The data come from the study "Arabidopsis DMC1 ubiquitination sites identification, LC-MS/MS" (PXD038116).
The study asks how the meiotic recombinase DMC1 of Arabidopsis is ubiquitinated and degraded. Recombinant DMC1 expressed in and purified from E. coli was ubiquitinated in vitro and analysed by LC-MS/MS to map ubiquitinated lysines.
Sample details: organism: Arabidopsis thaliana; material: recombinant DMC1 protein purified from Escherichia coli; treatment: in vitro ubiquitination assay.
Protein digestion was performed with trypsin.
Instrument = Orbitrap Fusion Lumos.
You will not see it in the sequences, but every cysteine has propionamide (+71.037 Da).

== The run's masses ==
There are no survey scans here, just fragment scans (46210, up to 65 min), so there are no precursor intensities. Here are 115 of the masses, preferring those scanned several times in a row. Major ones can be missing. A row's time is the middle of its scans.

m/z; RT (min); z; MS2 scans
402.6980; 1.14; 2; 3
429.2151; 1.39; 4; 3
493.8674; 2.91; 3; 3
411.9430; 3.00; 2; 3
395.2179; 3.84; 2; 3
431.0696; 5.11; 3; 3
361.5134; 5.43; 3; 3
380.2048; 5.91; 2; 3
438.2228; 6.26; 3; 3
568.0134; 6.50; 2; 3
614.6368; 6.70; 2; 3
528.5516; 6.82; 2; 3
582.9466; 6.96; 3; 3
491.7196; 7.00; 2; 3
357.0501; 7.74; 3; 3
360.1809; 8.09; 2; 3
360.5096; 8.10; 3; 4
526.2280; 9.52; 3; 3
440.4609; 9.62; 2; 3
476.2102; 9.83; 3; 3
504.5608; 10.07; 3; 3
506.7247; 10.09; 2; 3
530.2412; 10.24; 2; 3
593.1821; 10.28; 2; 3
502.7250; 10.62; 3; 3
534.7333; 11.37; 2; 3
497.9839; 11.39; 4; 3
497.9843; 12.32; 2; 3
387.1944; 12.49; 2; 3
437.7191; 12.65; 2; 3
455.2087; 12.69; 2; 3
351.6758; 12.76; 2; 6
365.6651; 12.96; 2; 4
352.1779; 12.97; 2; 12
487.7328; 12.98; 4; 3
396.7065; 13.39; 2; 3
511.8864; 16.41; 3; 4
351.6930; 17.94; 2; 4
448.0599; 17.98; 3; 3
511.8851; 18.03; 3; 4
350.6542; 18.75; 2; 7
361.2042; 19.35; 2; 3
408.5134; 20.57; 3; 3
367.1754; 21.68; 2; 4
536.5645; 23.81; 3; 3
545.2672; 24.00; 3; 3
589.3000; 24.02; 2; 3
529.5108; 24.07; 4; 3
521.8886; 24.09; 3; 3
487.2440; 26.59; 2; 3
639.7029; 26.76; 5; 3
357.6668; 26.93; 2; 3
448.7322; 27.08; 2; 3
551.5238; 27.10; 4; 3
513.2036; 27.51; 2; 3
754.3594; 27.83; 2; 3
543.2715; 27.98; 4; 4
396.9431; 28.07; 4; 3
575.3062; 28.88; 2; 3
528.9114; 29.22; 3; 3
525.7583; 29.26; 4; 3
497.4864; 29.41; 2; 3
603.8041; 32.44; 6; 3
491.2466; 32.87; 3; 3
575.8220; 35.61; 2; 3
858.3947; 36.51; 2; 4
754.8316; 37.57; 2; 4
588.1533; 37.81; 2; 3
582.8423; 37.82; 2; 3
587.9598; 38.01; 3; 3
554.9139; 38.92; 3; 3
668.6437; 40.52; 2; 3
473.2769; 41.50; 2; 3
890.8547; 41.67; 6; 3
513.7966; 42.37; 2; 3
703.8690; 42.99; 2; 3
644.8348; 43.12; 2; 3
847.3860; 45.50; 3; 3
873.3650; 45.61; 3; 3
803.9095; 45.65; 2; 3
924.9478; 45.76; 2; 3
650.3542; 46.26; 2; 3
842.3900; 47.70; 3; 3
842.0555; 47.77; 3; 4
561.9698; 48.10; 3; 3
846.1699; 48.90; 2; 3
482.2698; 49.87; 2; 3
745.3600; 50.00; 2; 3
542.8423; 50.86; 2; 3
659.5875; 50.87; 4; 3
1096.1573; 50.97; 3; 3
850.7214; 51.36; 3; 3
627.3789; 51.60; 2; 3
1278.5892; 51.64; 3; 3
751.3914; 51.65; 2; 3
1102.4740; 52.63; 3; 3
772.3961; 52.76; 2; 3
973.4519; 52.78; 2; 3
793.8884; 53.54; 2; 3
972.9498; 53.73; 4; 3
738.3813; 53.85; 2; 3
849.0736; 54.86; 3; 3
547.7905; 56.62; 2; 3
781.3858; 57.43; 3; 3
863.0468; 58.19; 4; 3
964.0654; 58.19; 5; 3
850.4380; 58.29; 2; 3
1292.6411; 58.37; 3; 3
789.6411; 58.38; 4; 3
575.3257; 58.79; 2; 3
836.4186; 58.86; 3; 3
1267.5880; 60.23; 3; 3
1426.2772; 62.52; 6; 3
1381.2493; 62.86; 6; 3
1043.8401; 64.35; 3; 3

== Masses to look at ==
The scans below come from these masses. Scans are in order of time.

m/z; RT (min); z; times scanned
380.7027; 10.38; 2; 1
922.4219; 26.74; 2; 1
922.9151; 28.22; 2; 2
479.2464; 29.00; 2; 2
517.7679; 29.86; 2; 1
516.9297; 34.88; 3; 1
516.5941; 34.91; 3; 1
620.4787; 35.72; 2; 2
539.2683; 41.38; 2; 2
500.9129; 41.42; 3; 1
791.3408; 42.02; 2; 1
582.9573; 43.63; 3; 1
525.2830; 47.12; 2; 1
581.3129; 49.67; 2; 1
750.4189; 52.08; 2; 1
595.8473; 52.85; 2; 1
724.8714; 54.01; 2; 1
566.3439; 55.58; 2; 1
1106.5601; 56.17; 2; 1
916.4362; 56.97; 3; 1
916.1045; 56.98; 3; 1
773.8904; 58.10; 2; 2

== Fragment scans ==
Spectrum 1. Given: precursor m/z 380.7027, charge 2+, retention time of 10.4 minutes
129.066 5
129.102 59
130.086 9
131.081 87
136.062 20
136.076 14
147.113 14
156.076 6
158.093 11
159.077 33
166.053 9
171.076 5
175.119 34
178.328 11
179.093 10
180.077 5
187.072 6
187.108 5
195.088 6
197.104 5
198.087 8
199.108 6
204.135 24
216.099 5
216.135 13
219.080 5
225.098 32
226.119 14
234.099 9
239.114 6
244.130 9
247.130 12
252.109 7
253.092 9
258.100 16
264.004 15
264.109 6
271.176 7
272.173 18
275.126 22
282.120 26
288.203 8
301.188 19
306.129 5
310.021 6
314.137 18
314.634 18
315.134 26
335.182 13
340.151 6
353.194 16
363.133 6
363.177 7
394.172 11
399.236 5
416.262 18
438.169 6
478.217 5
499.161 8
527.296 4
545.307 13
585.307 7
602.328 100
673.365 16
Candidate sequences:
1. SAGEQLR	99%
Labelled peaks:
mz,ion
131.081,a2
158.093,y1-NH3
159.077,b2
175.119,y1
198.087,b3-H2O
216.099,b3
271.176,y2-NH3
288.203,y2
399.236,y3-NH3
416.262,y3
527.296,y4-H2O
545.307,y4
602.328,y5
673.365,y6

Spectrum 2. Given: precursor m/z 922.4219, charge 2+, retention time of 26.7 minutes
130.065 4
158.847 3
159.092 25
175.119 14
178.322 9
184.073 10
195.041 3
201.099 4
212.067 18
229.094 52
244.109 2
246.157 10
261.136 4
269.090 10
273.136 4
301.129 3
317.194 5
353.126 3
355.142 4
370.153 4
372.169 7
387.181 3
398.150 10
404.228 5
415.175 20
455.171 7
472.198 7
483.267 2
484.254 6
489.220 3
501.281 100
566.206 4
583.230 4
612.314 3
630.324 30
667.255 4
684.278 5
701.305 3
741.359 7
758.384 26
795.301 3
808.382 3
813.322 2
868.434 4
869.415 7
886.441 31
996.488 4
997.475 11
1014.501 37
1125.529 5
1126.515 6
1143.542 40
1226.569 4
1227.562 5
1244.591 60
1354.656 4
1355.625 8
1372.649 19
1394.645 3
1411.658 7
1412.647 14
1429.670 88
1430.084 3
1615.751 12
Candidate sequences:
1. NNWGQTEQQQEPSAAR	99%
Labelled peaks:
mz,ion
159.092,imm(W)
175.119,y1
201.099,a2
212.067,b2-NH3
229.094,b2
244.109,int(WG)
246.157,y2
273.136,int(NW-CO)
301.129,int(NW)
317.194,y3
372.169,int(WGQ)
387.181,a3
398.150,b3-NH3
404.228,y4
415.175,b3
455.171,b4-NH3
472.198,b4
483.267,y5-H2O
484.254,y5-NH3
501.281,y5
583.230,b5-NH3
612.314,y6-H2O
630.324,y6
684.278,b6-NH3
701.305,b6
741.359,y7-NH3
758.384,y7
808.382,y14++
813.322,b7-NH3
868.434,y8-H2O
869.415,y8-NH3
886.441,y8
996.488,y9-H2O
997.475,y9-NH3
1014.501,y9
1125.529,y10-H2O
1126.515,y10-NH3
1143.542,y10
1226.569,y11-H2O
1227.562,y11-NH3
1244.591,y11
1355.625,y12-NH3
1372.649,y12
1411.658,y13-H2O
1412.647,y13-NH3
1429.670,y13
1615.751,y14

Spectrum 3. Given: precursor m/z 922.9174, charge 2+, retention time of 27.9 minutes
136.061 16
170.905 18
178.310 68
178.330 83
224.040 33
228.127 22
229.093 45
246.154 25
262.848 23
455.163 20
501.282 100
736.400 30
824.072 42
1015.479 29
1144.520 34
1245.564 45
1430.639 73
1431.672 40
Candidate sequences:
1. NNWGQTEQ(+0.98)QQEPSAAR	30%
2. NNWGQTEQQ(+0.98)QEPSAAR	30%
3. NNWGQTEQQQ(+0.98)EPSAAR	25%
The peaks do not settle the modification site.
Labelled peaks under the best match:
mz,ion
229.093,b2
246.154,y2
455.163,b4-NH3
501.282,y5
1015.479,y9
1144.520,y10
1245.564,y11
1430.639,y13

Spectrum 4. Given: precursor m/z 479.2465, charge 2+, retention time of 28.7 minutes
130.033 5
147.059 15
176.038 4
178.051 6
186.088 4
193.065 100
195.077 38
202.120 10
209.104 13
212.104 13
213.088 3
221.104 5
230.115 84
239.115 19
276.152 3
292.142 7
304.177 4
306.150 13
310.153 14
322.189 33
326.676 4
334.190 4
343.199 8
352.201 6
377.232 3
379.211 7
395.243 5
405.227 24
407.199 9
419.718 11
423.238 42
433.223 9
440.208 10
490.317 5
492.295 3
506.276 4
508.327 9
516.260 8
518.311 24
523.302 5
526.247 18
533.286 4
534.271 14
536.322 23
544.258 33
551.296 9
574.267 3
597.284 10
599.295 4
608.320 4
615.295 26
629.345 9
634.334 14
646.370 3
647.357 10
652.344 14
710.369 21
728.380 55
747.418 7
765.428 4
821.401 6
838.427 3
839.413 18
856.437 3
Candidate sequences:
1. TQLAHTLC	99%
Labelled peaks:
mz,ion
193.065,y1
202.120,a2
209.104,int(AH)
212.104,b2-H2O
213.088,b2-NH3
221.104,int(HT-H2O)
230.115,b2
239.115,int(HT)
276.152,b5++
292.142,int(AHT-H2O)
306.150,y2
310.153,int(AHT)
322.189,int(LAH)
326.676,b6++
334.190,int(HTL-H2O)
343.199,b3
352.201,int(HTL)
407.199,y3
419.718,y7-H2O++
423.238,int(LAHT)
523.302,a5
526.247,y4-H2O
533.286,b5-H2O
534.271,b5-NH3
544.258,y4
551.296,b5
597.284,y5-H2O
615.295,y5
634.334,b6-H2O
652.344,b6
710.369,y6-H2O
728.380,y6
747.418,b7-H2O
765.428,b7
838.427,y7-H2O
839.413,y7-NH3
856.437,y7

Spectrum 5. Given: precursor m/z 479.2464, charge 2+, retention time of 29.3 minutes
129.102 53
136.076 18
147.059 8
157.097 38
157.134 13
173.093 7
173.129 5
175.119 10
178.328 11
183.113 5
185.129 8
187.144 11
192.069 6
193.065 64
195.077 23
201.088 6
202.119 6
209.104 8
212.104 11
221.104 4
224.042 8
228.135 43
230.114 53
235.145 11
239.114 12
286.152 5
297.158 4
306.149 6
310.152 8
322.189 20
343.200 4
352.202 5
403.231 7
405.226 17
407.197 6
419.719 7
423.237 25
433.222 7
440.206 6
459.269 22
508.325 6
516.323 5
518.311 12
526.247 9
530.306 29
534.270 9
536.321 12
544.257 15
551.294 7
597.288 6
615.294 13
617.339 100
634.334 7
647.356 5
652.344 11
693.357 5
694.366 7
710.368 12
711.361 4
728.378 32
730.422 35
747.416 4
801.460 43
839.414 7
Same precursor as scan 4. Shared peaks include that scan's b5, b6, y1, y2, y3, y4, y5 and y6.
Candidate sequences:
1. TQLAHTLC	99%
Labelled peaks:
mz,ion
193.065,y1
202.119,a2
212.104,b2-H2O
230.114,b2
306.149,y2
310.152,int(AHT)
322.189,int(LAH)
343.200,b3
352.202,int(HTL)
407.197,y3
419.719,y7-H2O++
423.237,int(LAHT)
526.247,y4-H2O
534.270,b5-NH3
544.257,y4
551.294,b5
597.288,y5-H2O
615.294,y5
634.334,b6-H2O
652.344,b6
710.368,y6-H2O
728.378,y6
747.416,b7-H2O
839.414,y7-NH3

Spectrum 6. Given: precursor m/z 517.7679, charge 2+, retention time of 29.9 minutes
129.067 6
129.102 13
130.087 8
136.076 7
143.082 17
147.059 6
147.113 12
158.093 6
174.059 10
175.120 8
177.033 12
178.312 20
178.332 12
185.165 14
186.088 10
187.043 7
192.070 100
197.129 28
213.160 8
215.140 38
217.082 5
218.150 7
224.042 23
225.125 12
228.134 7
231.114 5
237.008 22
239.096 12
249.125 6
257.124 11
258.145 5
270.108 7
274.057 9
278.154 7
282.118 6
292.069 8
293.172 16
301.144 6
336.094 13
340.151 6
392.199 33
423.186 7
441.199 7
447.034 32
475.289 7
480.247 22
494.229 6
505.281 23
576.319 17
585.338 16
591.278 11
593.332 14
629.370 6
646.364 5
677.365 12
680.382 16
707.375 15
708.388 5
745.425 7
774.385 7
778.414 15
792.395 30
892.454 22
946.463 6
Candidate sequences:
1. AANANLGFEK	85%
2. none of these	15%
Labelled peaks:
mz,ion
129.102,y1-H2O
130.087,y1-NH3
143.082,b2
147.113,y1
257.124,b3
258.145,y2-H2O
480.247,y4
593.332,y5
707.375,y6
778.414,y7
892.454,y8
946.463,y9-NH3

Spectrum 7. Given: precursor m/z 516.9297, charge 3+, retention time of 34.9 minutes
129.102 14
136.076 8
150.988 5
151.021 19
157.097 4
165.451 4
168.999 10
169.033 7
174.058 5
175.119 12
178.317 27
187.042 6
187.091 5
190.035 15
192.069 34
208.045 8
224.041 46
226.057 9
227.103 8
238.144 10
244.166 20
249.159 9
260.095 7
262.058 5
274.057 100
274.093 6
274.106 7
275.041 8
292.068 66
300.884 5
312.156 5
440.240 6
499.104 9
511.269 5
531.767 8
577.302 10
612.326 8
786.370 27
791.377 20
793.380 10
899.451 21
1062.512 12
Candidate sequences:
1. VGDTLYLCTAHQR with an M+1 precursor	99%
Labelled peaks:
mz,ion
129.102,a2
136.076,imm(Y)
157.097,b2
175.119,y1
440.240,y3
511.269,y4
531.767,y8++
612.326,y5
786.370,y6
899.451,y7
1062.512,y8

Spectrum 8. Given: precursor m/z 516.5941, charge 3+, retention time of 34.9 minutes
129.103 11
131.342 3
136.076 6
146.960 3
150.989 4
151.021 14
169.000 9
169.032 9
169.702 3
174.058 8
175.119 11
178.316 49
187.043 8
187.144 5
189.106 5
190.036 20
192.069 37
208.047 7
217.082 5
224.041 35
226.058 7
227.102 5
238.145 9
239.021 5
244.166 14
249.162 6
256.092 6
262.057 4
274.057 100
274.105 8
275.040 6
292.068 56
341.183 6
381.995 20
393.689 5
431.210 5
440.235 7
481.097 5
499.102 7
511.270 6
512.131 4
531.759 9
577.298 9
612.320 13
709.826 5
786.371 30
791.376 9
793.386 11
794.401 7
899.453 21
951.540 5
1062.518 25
Candidate sequences:
1. VGDTLYLCTAHQR	99%
Labelled peaks:
mz,ion
129.103,a2
136.076,imm(Y)
175.119,y1
256.092,int(GDT-H2O)
274.105,int(GDT)
393.689,y6++
440.235,y3
511.270,y4
531.759,y8++
612.320,y5
786.371,y6
899.453,y7
1062.518,y8

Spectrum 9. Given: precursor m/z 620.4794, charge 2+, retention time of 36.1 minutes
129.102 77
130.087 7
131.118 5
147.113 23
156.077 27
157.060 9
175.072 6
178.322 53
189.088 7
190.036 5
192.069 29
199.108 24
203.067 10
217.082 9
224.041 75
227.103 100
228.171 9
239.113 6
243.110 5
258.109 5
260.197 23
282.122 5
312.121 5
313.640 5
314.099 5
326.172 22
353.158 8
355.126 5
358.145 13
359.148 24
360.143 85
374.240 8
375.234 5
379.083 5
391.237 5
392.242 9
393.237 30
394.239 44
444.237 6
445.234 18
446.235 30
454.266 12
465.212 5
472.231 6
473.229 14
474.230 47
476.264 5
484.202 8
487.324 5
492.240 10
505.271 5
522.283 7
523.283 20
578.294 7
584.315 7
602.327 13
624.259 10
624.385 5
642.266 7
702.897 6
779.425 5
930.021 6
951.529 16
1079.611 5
Candidate sequences: unidentified

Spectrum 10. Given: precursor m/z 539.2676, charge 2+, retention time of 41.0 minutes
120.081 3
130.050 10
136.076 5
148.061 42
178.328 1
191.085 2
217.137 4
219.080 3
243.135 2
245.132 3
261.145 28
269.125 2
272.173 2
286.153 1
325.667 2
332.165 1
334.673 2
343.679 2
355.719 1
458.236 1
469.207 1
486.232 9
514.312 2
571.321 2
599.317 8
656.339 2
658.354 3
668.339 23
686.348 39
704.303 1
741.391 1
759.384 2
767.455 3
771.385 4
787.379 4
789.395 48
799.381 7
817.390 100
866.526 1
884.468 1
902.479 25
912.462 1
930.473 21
Candidate sequences:
1. ERAEISMLE	99%
Labelled peaks:
mz,ion
130.050,y1-H2O
148.061,y1
191.085,int(SM-CO)
217.137,int(ML-CO)
219.080,int(SM)
243.135,y2-H2O
245.132,int(ML)
261.145,y2
269.125,b2-NH3
286.153,b2
332.165,int(ISM)
334.673,b6-H2O++
343.679,b6++
458.236,a4
469.207,b4-NH3
486.232,b4
571.321,a5
599.317,b5
658.354,a6
668.339,b6-H2O
686.348,b6
789.395,a7
799.381,b7-H2O
817.390,b7
902.479,a8
912.462,b8-H2O
930.473,b8

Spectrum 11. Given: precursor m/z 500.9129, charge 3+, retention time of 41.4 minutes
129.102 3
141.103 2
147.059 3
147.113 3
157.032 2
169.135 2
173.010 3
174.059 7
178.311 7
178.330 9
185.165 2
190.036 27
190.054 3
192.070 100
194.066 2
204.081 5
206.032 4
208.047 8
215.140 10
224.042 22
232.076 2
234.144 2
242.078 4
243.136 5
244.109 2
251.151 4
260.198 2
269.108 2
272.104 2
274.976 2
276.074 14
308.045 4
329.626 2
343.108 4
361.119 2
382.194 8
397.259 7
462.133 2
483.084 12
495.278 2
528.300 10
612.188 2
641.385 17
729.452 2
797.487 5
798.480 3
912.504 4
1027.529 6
Candidate sequences:
1. IEGCDDGVIMHLK	99%
Labelled peaks:
mz,ion
129.102,y1-H2O
147.113,y1
215.140,a2
243.136,b2
260.198,y2
397.259,y3
528.300,y4
641.385,y5
912.504,y8
1027.529,y9

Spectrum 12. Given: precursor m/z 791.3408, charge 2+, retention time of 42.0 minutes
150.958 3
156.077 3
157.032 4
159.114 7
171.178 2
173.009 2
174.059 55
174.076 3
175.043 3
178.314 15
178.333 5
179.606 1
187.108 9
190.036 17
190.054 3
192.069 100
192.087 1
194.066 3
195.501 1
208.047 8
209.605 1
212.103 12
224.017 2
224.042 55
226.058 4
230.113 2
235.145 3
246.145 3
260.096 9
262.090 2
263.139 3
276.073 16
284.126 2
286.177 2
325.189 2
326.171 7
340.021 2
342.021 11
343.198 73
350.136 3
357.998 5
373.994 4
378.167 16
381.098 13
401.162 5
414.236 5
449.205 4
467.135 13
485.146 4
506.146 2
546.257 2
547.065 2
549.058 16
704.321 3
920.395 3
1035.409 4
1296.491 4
Candidate sequences:
1. SVVSCDTDFGVCAH	80%
2. none of these	20%
Labelled peaks:
mz,ion
156.077,y1
159.114,a2
187.108,b2
286.177,b3
401.162,y3
704.321,y6
920.395,y8
1296.491,y11

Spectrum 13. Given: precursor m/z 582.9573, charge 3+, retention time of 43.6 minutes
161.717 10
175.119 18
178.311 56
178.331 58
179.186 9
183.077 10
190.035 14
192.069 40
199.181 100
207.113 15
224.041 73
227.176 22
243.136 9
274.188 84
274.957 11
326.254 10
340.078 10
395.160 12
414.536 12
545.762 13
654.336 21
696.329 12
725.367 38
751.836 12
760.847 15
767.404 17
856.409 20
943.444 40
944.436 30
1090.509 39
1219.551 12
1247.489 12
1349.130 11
Candidate sequences:
1. LIEATQ(+0.98)FSMAHQDVR	98%
Labelled peaks:
mz,ion
175.119,y1
199.181,a2
227.176,b2
243.136,int(IE)
274.188,y2
545.762,y9++
654.336,y5
696.329,y12++
725.367,y6
751.836,y13-H2O++
760.847,y13++
856.409,y7
943.444,y8
1090.509,y9
1219.551,y10

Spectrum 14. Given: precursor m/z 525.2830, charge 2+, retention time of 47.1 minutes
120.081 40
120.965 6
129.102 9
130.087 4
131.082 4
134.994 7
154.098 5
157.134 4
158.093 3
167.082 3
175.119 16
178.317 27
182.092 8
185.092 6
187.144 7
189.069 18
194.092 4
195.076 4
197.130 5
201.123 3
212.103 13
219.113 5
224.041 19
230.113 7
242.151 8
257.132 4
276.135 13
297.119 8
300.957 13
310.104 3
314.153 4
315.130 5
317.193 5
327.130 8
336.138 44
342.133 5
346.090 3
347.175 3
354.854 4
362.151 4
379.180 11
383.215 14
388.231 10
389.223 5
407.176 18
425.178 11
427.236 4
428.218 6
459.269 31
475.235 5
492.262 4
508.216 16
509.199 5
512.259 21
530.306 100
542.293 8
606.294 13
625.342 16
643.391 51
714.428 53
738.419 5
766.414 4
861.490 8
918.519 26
Candidate sequences:
1. MGFAIAAAAAR	99%
Labelled peaks:
mz,ion
120.081,imm(F)
158.093,y1-NH3
175.119,y1
189.069,b2
219.113,int(FA)
276.135,int(GFA)
317.193,y3
336.138,b3
379.180,a4
388.231,y4
407.176,b4
459.269,y5
530.306,y6
643.391,y7
714.428,y8
861.490,y9
918.519,y10

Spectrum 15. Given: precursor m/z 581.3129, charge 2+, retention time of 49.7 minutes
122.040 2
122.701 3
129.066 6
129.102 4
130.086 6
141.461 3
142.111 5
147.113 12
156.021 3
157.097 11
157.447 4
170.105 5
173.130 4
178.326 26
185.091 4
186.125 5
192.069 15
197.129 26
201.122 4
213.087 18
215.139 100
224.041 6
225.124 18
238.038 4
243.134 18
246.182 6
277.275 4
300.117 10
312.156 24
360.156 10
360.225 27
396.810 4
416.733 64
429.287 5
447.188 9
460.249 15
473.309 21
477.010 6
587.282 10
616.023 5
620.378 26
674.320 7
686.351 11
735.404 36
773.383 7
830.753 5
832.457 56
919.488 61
Candidate sequences:
1. EISPDFINVK	99%
Labelled peaks:
mz,ion
129.102,y1-H2O
130.086,y1-NH3
147.113,y1
157.097,int(SP-CO)
173.130,int(IS-CO)
185.091,int(SP)
201.122,int(IS)
213.087,int(PD)
215.139,a2
225.124,b2-H2O
243.134,b2
246.182,y2
300.117,int(SPD)
312.156,b3-H2O
360.156,int(PDF)
360.225,y3
416.733,y7++
447.188,int(SPDF)
460.249,y8++
473.309,y4
587.282,int(PDFIN)
620.378,y5
686.351,int(PDFINV)
735.404,y6
832.457,y7
919.488,y8

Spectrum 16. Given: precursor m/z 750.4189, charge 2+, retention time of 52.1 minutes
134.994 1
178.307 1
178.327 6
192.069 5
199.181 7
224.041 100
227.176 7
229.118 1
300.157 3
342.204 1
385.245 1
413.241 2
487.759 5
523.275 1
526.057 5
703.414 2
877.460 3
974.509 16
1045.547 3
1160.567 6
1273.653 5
Candidate sequences:
1. ILLDAPCSATGVIR	90%
Labelled peaks:
mz,ion
199.181,a2
227.176,b2
300.157,int(LDA)
342.204,int(LLD)
413.241,int(LLDA)
487.759,y9++
523.275,y10++
703.414,y7
877.460,y8
974.509,y9
1045.547,y10
1160.567,y11
1273.653,y12

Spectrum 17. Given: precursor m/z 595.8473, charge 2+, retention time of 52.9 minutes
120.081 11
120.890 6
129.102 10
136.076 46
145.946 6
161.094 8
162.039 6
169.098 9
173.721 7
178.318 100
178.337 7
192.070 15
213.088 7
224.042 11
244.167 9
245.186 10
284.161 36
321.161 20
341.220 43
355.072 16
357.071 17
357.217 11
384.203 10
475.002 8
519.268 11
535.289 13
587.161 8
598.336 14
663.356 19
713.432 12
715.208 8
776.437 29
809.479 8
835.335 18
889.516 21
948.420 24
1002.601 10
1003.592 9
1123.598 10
Candidate sequences:
1. STLLLQTLCK	99%
Labelled peaks:
mz,ion
129.102,y1-H2O
161.094,a2
284.161,b3-H2O
321.161,y2
535.289,y4
663.356,y5
776.437,y6
889.516,y7
1002.601,y8

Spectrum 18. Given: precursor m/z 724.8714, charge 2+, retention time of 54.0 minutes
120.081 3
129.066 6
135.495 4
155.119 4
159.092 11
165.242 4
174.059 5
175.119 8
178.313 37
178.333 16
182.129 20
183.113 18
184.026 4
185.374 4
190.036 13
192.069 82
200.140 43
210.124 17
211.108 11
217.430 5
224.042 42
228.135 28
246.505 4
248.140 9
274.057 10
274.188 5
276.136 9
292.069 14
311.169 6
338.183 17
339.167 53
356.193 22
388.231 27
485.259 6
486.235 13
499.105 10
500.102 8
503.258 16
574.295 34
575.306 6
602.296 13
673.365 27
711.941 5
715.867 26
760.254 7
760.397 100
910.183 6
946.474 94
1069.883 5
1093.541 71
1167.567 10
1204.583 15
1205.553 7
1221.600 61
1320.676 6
Candidate sequences:
1. QVQFWSVADNVR	99%
Labelled peaks:
mz,ion
120.081,imm(F)
159.092,imm(W)
175.119,y1
200.140,a2
210.124,b2-H2O
211.108,b2-NH3
228.135,b2
248.140,int(QF-CO)
274.188,y2
276.136,int(QF)
338.183,b3-H2O
339.167,b3-NH3
356.193,b3
388.231,y3
486.235,b4-NH3
503.258,b4
574.295,y5
602.296,y10-H2O++
673.365,y6
715.867,parent-H2O++
760.397,y7
946.474,b8
1093.541,y9
1204.583,y10-NH3
1221.600,y10
1320.676,y11

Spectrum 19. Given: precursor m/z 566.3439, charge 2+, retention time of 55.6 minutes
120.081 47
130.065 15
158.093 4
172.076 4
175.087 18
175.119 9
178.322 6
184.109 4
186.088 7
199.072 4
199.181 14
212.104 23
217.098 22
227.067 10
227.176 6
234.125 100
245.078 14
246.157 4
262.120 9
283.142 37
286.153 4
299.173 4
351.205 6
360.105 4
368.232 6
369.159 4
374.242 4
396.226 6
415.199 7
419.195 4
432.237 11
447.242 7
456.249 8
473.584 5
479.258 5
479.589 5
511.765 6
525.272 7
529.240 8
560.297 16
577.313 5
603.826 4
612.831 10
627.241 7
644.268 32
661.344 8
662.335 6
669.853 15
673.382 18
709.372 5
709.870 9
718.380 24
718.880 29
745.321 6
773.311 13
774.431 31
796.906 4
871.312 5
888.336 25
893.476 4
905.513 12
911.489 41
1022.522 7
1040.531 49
Candidate sequences:
1. IIAFEAIVQK	60%
2. none of these	40%
Labelled peaks:
mz,ion
120.081,imm(F)
199.181,a2
227.176,b2
374.242,y3
905.513,y8

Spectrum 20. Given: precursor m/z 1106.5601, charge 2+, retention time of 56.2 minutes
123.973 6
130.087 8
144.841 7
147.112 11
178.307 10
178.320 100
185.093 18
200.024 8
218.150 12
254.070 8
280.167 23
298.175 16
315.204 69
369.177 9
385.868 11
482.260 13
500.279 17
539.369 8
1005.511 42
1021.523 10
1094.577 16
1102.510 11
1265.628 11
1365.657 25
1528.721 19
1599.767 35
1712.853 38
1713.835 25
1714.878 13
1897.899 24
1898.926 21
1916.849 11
Candidate sequences:
1. TTPSIIAYTQDGETLVGQPAK and a sodium ion in place of a proton (+21.982 Da), position not fixed by the fragments	90%
Labelled peaks:
mz,ion
130.087,y1-NH3
147.112,y1
185.093,b2-H2O
218.150,y2
298.175,y3-NH3
315.204,y3
369.177,b4-H2O
482.260,b5-H2O
500.279,b5
1005.511,y19++
1021.523,y10
1365.657,y13
1528.721,y14
1599.767,y15
1712.853,b16
1897.899,b18

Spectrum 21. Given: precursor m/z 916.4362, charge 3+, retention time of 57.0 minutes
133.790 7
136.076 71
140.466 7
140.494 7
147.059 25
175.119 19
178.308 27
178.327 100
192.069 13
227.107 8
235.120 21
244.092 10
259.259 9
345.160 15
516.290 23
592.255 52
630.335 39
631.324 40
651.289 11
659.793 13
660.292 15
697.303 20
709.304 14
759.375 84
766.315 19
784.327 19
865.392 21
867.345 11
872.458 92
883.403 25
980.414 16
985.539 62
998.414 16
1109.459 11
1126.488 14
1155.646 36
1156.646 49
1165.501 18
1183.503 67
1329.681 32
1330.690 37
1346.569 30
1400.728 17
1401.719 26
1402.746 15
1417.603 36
Candidate sequences:
1. HPEGEFSVDQGYACGLLLENGGNLR with an M+1 precursor	99%
Labelled peaks:
mz,ion
136.076,imm(Y)
175.119,y1
235.120,b2
244.092,int(DQ)
345.160,int(CGL)
516.290,y5
592.255,b11++
630.335,y6
697.303,b6
709.304,b13++
759.375,y7
766.315,b7-H2O
784.327,b7
865.392,b8-H2O
872.458,y8
883.403,b8
980.414,b9-H2O
985.539,y9
998.414,b9
1109.459,b10-NH3
1126.488,b10
1155.646,y11
1156.646,y11 isotope
1165.501,b11-H2O
1183.503,b11
1329.681,y12
1330.690,y12 isotope
1346.569,b12
1400.728,y13
1401.719,y13 isotope
1417.603,b13

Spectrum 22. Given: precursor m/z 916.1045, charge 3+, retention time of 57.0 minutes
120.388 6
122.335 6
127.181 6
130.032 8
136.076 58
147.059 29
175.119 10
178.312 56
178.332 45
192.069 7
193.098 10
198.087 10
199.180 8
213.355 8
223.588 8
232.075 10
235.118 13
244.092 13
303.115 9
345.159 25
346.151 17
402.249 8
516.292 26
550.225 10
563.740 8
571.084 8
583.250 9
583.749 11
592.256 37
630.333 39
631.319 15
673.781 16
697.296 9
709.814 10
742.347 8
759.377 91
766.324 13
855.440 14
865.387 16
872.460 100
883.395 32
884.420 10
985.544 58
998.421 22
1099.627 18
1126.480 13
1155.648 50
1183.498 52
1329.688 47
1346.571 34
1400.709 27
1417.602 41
Candidate sequences:
1. HPEGEFSVDQGYACGLLLENGGNLR	99%
Labelled peaks:
mz,ion
136.076,imm(Y)
175.119,y1
232.075,int(CG)
235.118,b2
244.092,int(DQ)
303.115,int(ACG)
345.159,int(CGL)
346.151,b3-H2O
402.249,y3
516.292,y5
550.225,b5
563.740,b10++
583.250,b11-H2O++
583.749,b11-NH3++
592.256,b11++
630.333,y6
673.781,b12++
697.296,b6
742.347,y7-NH3
759.377,y7
766.324,b7-H2O
855.440,y8-NH3
865.387,b8-H2O
872.460,y8
883.395,b8
985.544,y9
998.421,b9
1126.480,b10
1155.648,y11
1183.498,b11
1329.688,y12
1346.571,b12
1400.709,y13
1417.602,b13

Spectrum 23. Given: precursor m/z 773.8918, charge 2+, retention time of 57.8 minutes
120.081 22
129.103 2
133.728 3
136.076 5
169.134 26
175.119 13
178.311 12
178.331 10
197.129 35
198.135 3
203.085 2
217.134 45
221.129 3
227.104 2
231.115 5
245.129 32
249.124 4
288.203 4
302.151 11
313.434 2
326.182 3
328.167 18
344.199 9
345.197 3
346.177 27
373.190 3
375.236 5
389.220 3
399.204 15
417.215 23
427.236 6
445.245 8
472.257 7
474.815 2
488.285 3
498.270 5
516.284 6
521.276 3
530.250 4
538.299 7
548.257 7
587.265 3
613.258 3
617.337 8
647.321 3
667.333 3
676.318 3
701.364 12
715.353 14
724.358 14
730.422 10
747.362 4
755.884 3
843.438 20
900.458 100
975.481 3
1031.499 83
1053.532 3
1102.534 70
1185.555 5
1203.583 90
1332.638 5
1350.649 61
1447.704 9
Candidate sequences:
1. VPFTAMGAAYYSLR	99%
Labelled peaks:
mz,ion
120.081,imm(F)
136.076,imm(Y)
169.134,a2
175.119,y1
197.129,b2
198.135,b2 isotope
203.085,int(AM)
217.134,int(PF-CO)
221.129,int(FT-CO)
231.115,int(FT-H2O)
245.129,int(PF)
249.124,int(FT)
288.203,y2
328.167,int(PFT-H2O)
344.199,b3
346.177,int(PFT)
375.236,y3
417.215,int(PFTA)
427.236,b4-H2O
445.245,b4
488.285,a5
498.270,b5-H2O
516.284,b5
521.276,y4-NH3
538.299,y4
548.257,int(PFTAM)
647.321,b6
701.364,y5
715.353,y13-H2O++
724.358,y13++
843.438,y7
900.458,y8
1031.499,y9
1102.534,y10
1203.583,y11
1332.638,y12-H2O
1350.649,y12
1447.704,y13

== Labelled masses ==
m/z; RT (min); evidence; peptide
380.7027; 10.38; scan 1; SAGEQLR
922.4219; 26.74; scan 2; NNWGQTEQQQEPSAAR
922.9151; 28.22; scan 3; NNWGQTEQ(+0.98)QQEPSAAR (site uncertain)
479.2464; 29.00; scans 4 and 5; TQLAHTLC
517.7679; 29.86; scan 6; AANANLGFEK
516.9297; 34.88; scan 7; VGDTLYLCTAHQR with an M+1 precursor
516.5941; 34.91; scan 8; VGDTLYLCTAHQR
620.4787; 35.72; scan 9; unlabelled
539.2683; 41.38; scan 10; ERAEISMLE
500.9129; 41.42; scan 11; IEGCDDGVIMHLK
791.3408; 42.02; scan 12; SVVSCDTDFGVCAH (uncertain)
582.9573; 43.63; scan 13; LIEATQ(+0.98)FSMAHQDVR
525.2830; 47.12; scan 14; MGFAIAAAAAR
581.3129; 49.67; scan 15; EISPDFINVK
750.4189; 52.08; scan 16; ILLDAPCSATGVIR
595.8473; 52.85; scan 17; STLLLQTLCK
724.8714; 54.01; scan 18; QVQFWSVADNVR
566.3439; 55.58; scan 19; IIAFEAIVQK (uncertain)
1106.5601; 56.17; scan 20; TTPSIIAYTQDGETLVGQPAK + a sodium ion in place of a proton (+21.982 Da) (site open)
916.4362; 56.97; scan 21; HPEGEFSVDQGYACGLLLENGGNLR with an M+1 precursor
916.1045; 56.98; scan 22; HPEGEFSVDQGYACGLLLENGGNLR
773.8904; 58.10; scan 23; VPFTAMGAAYYSLR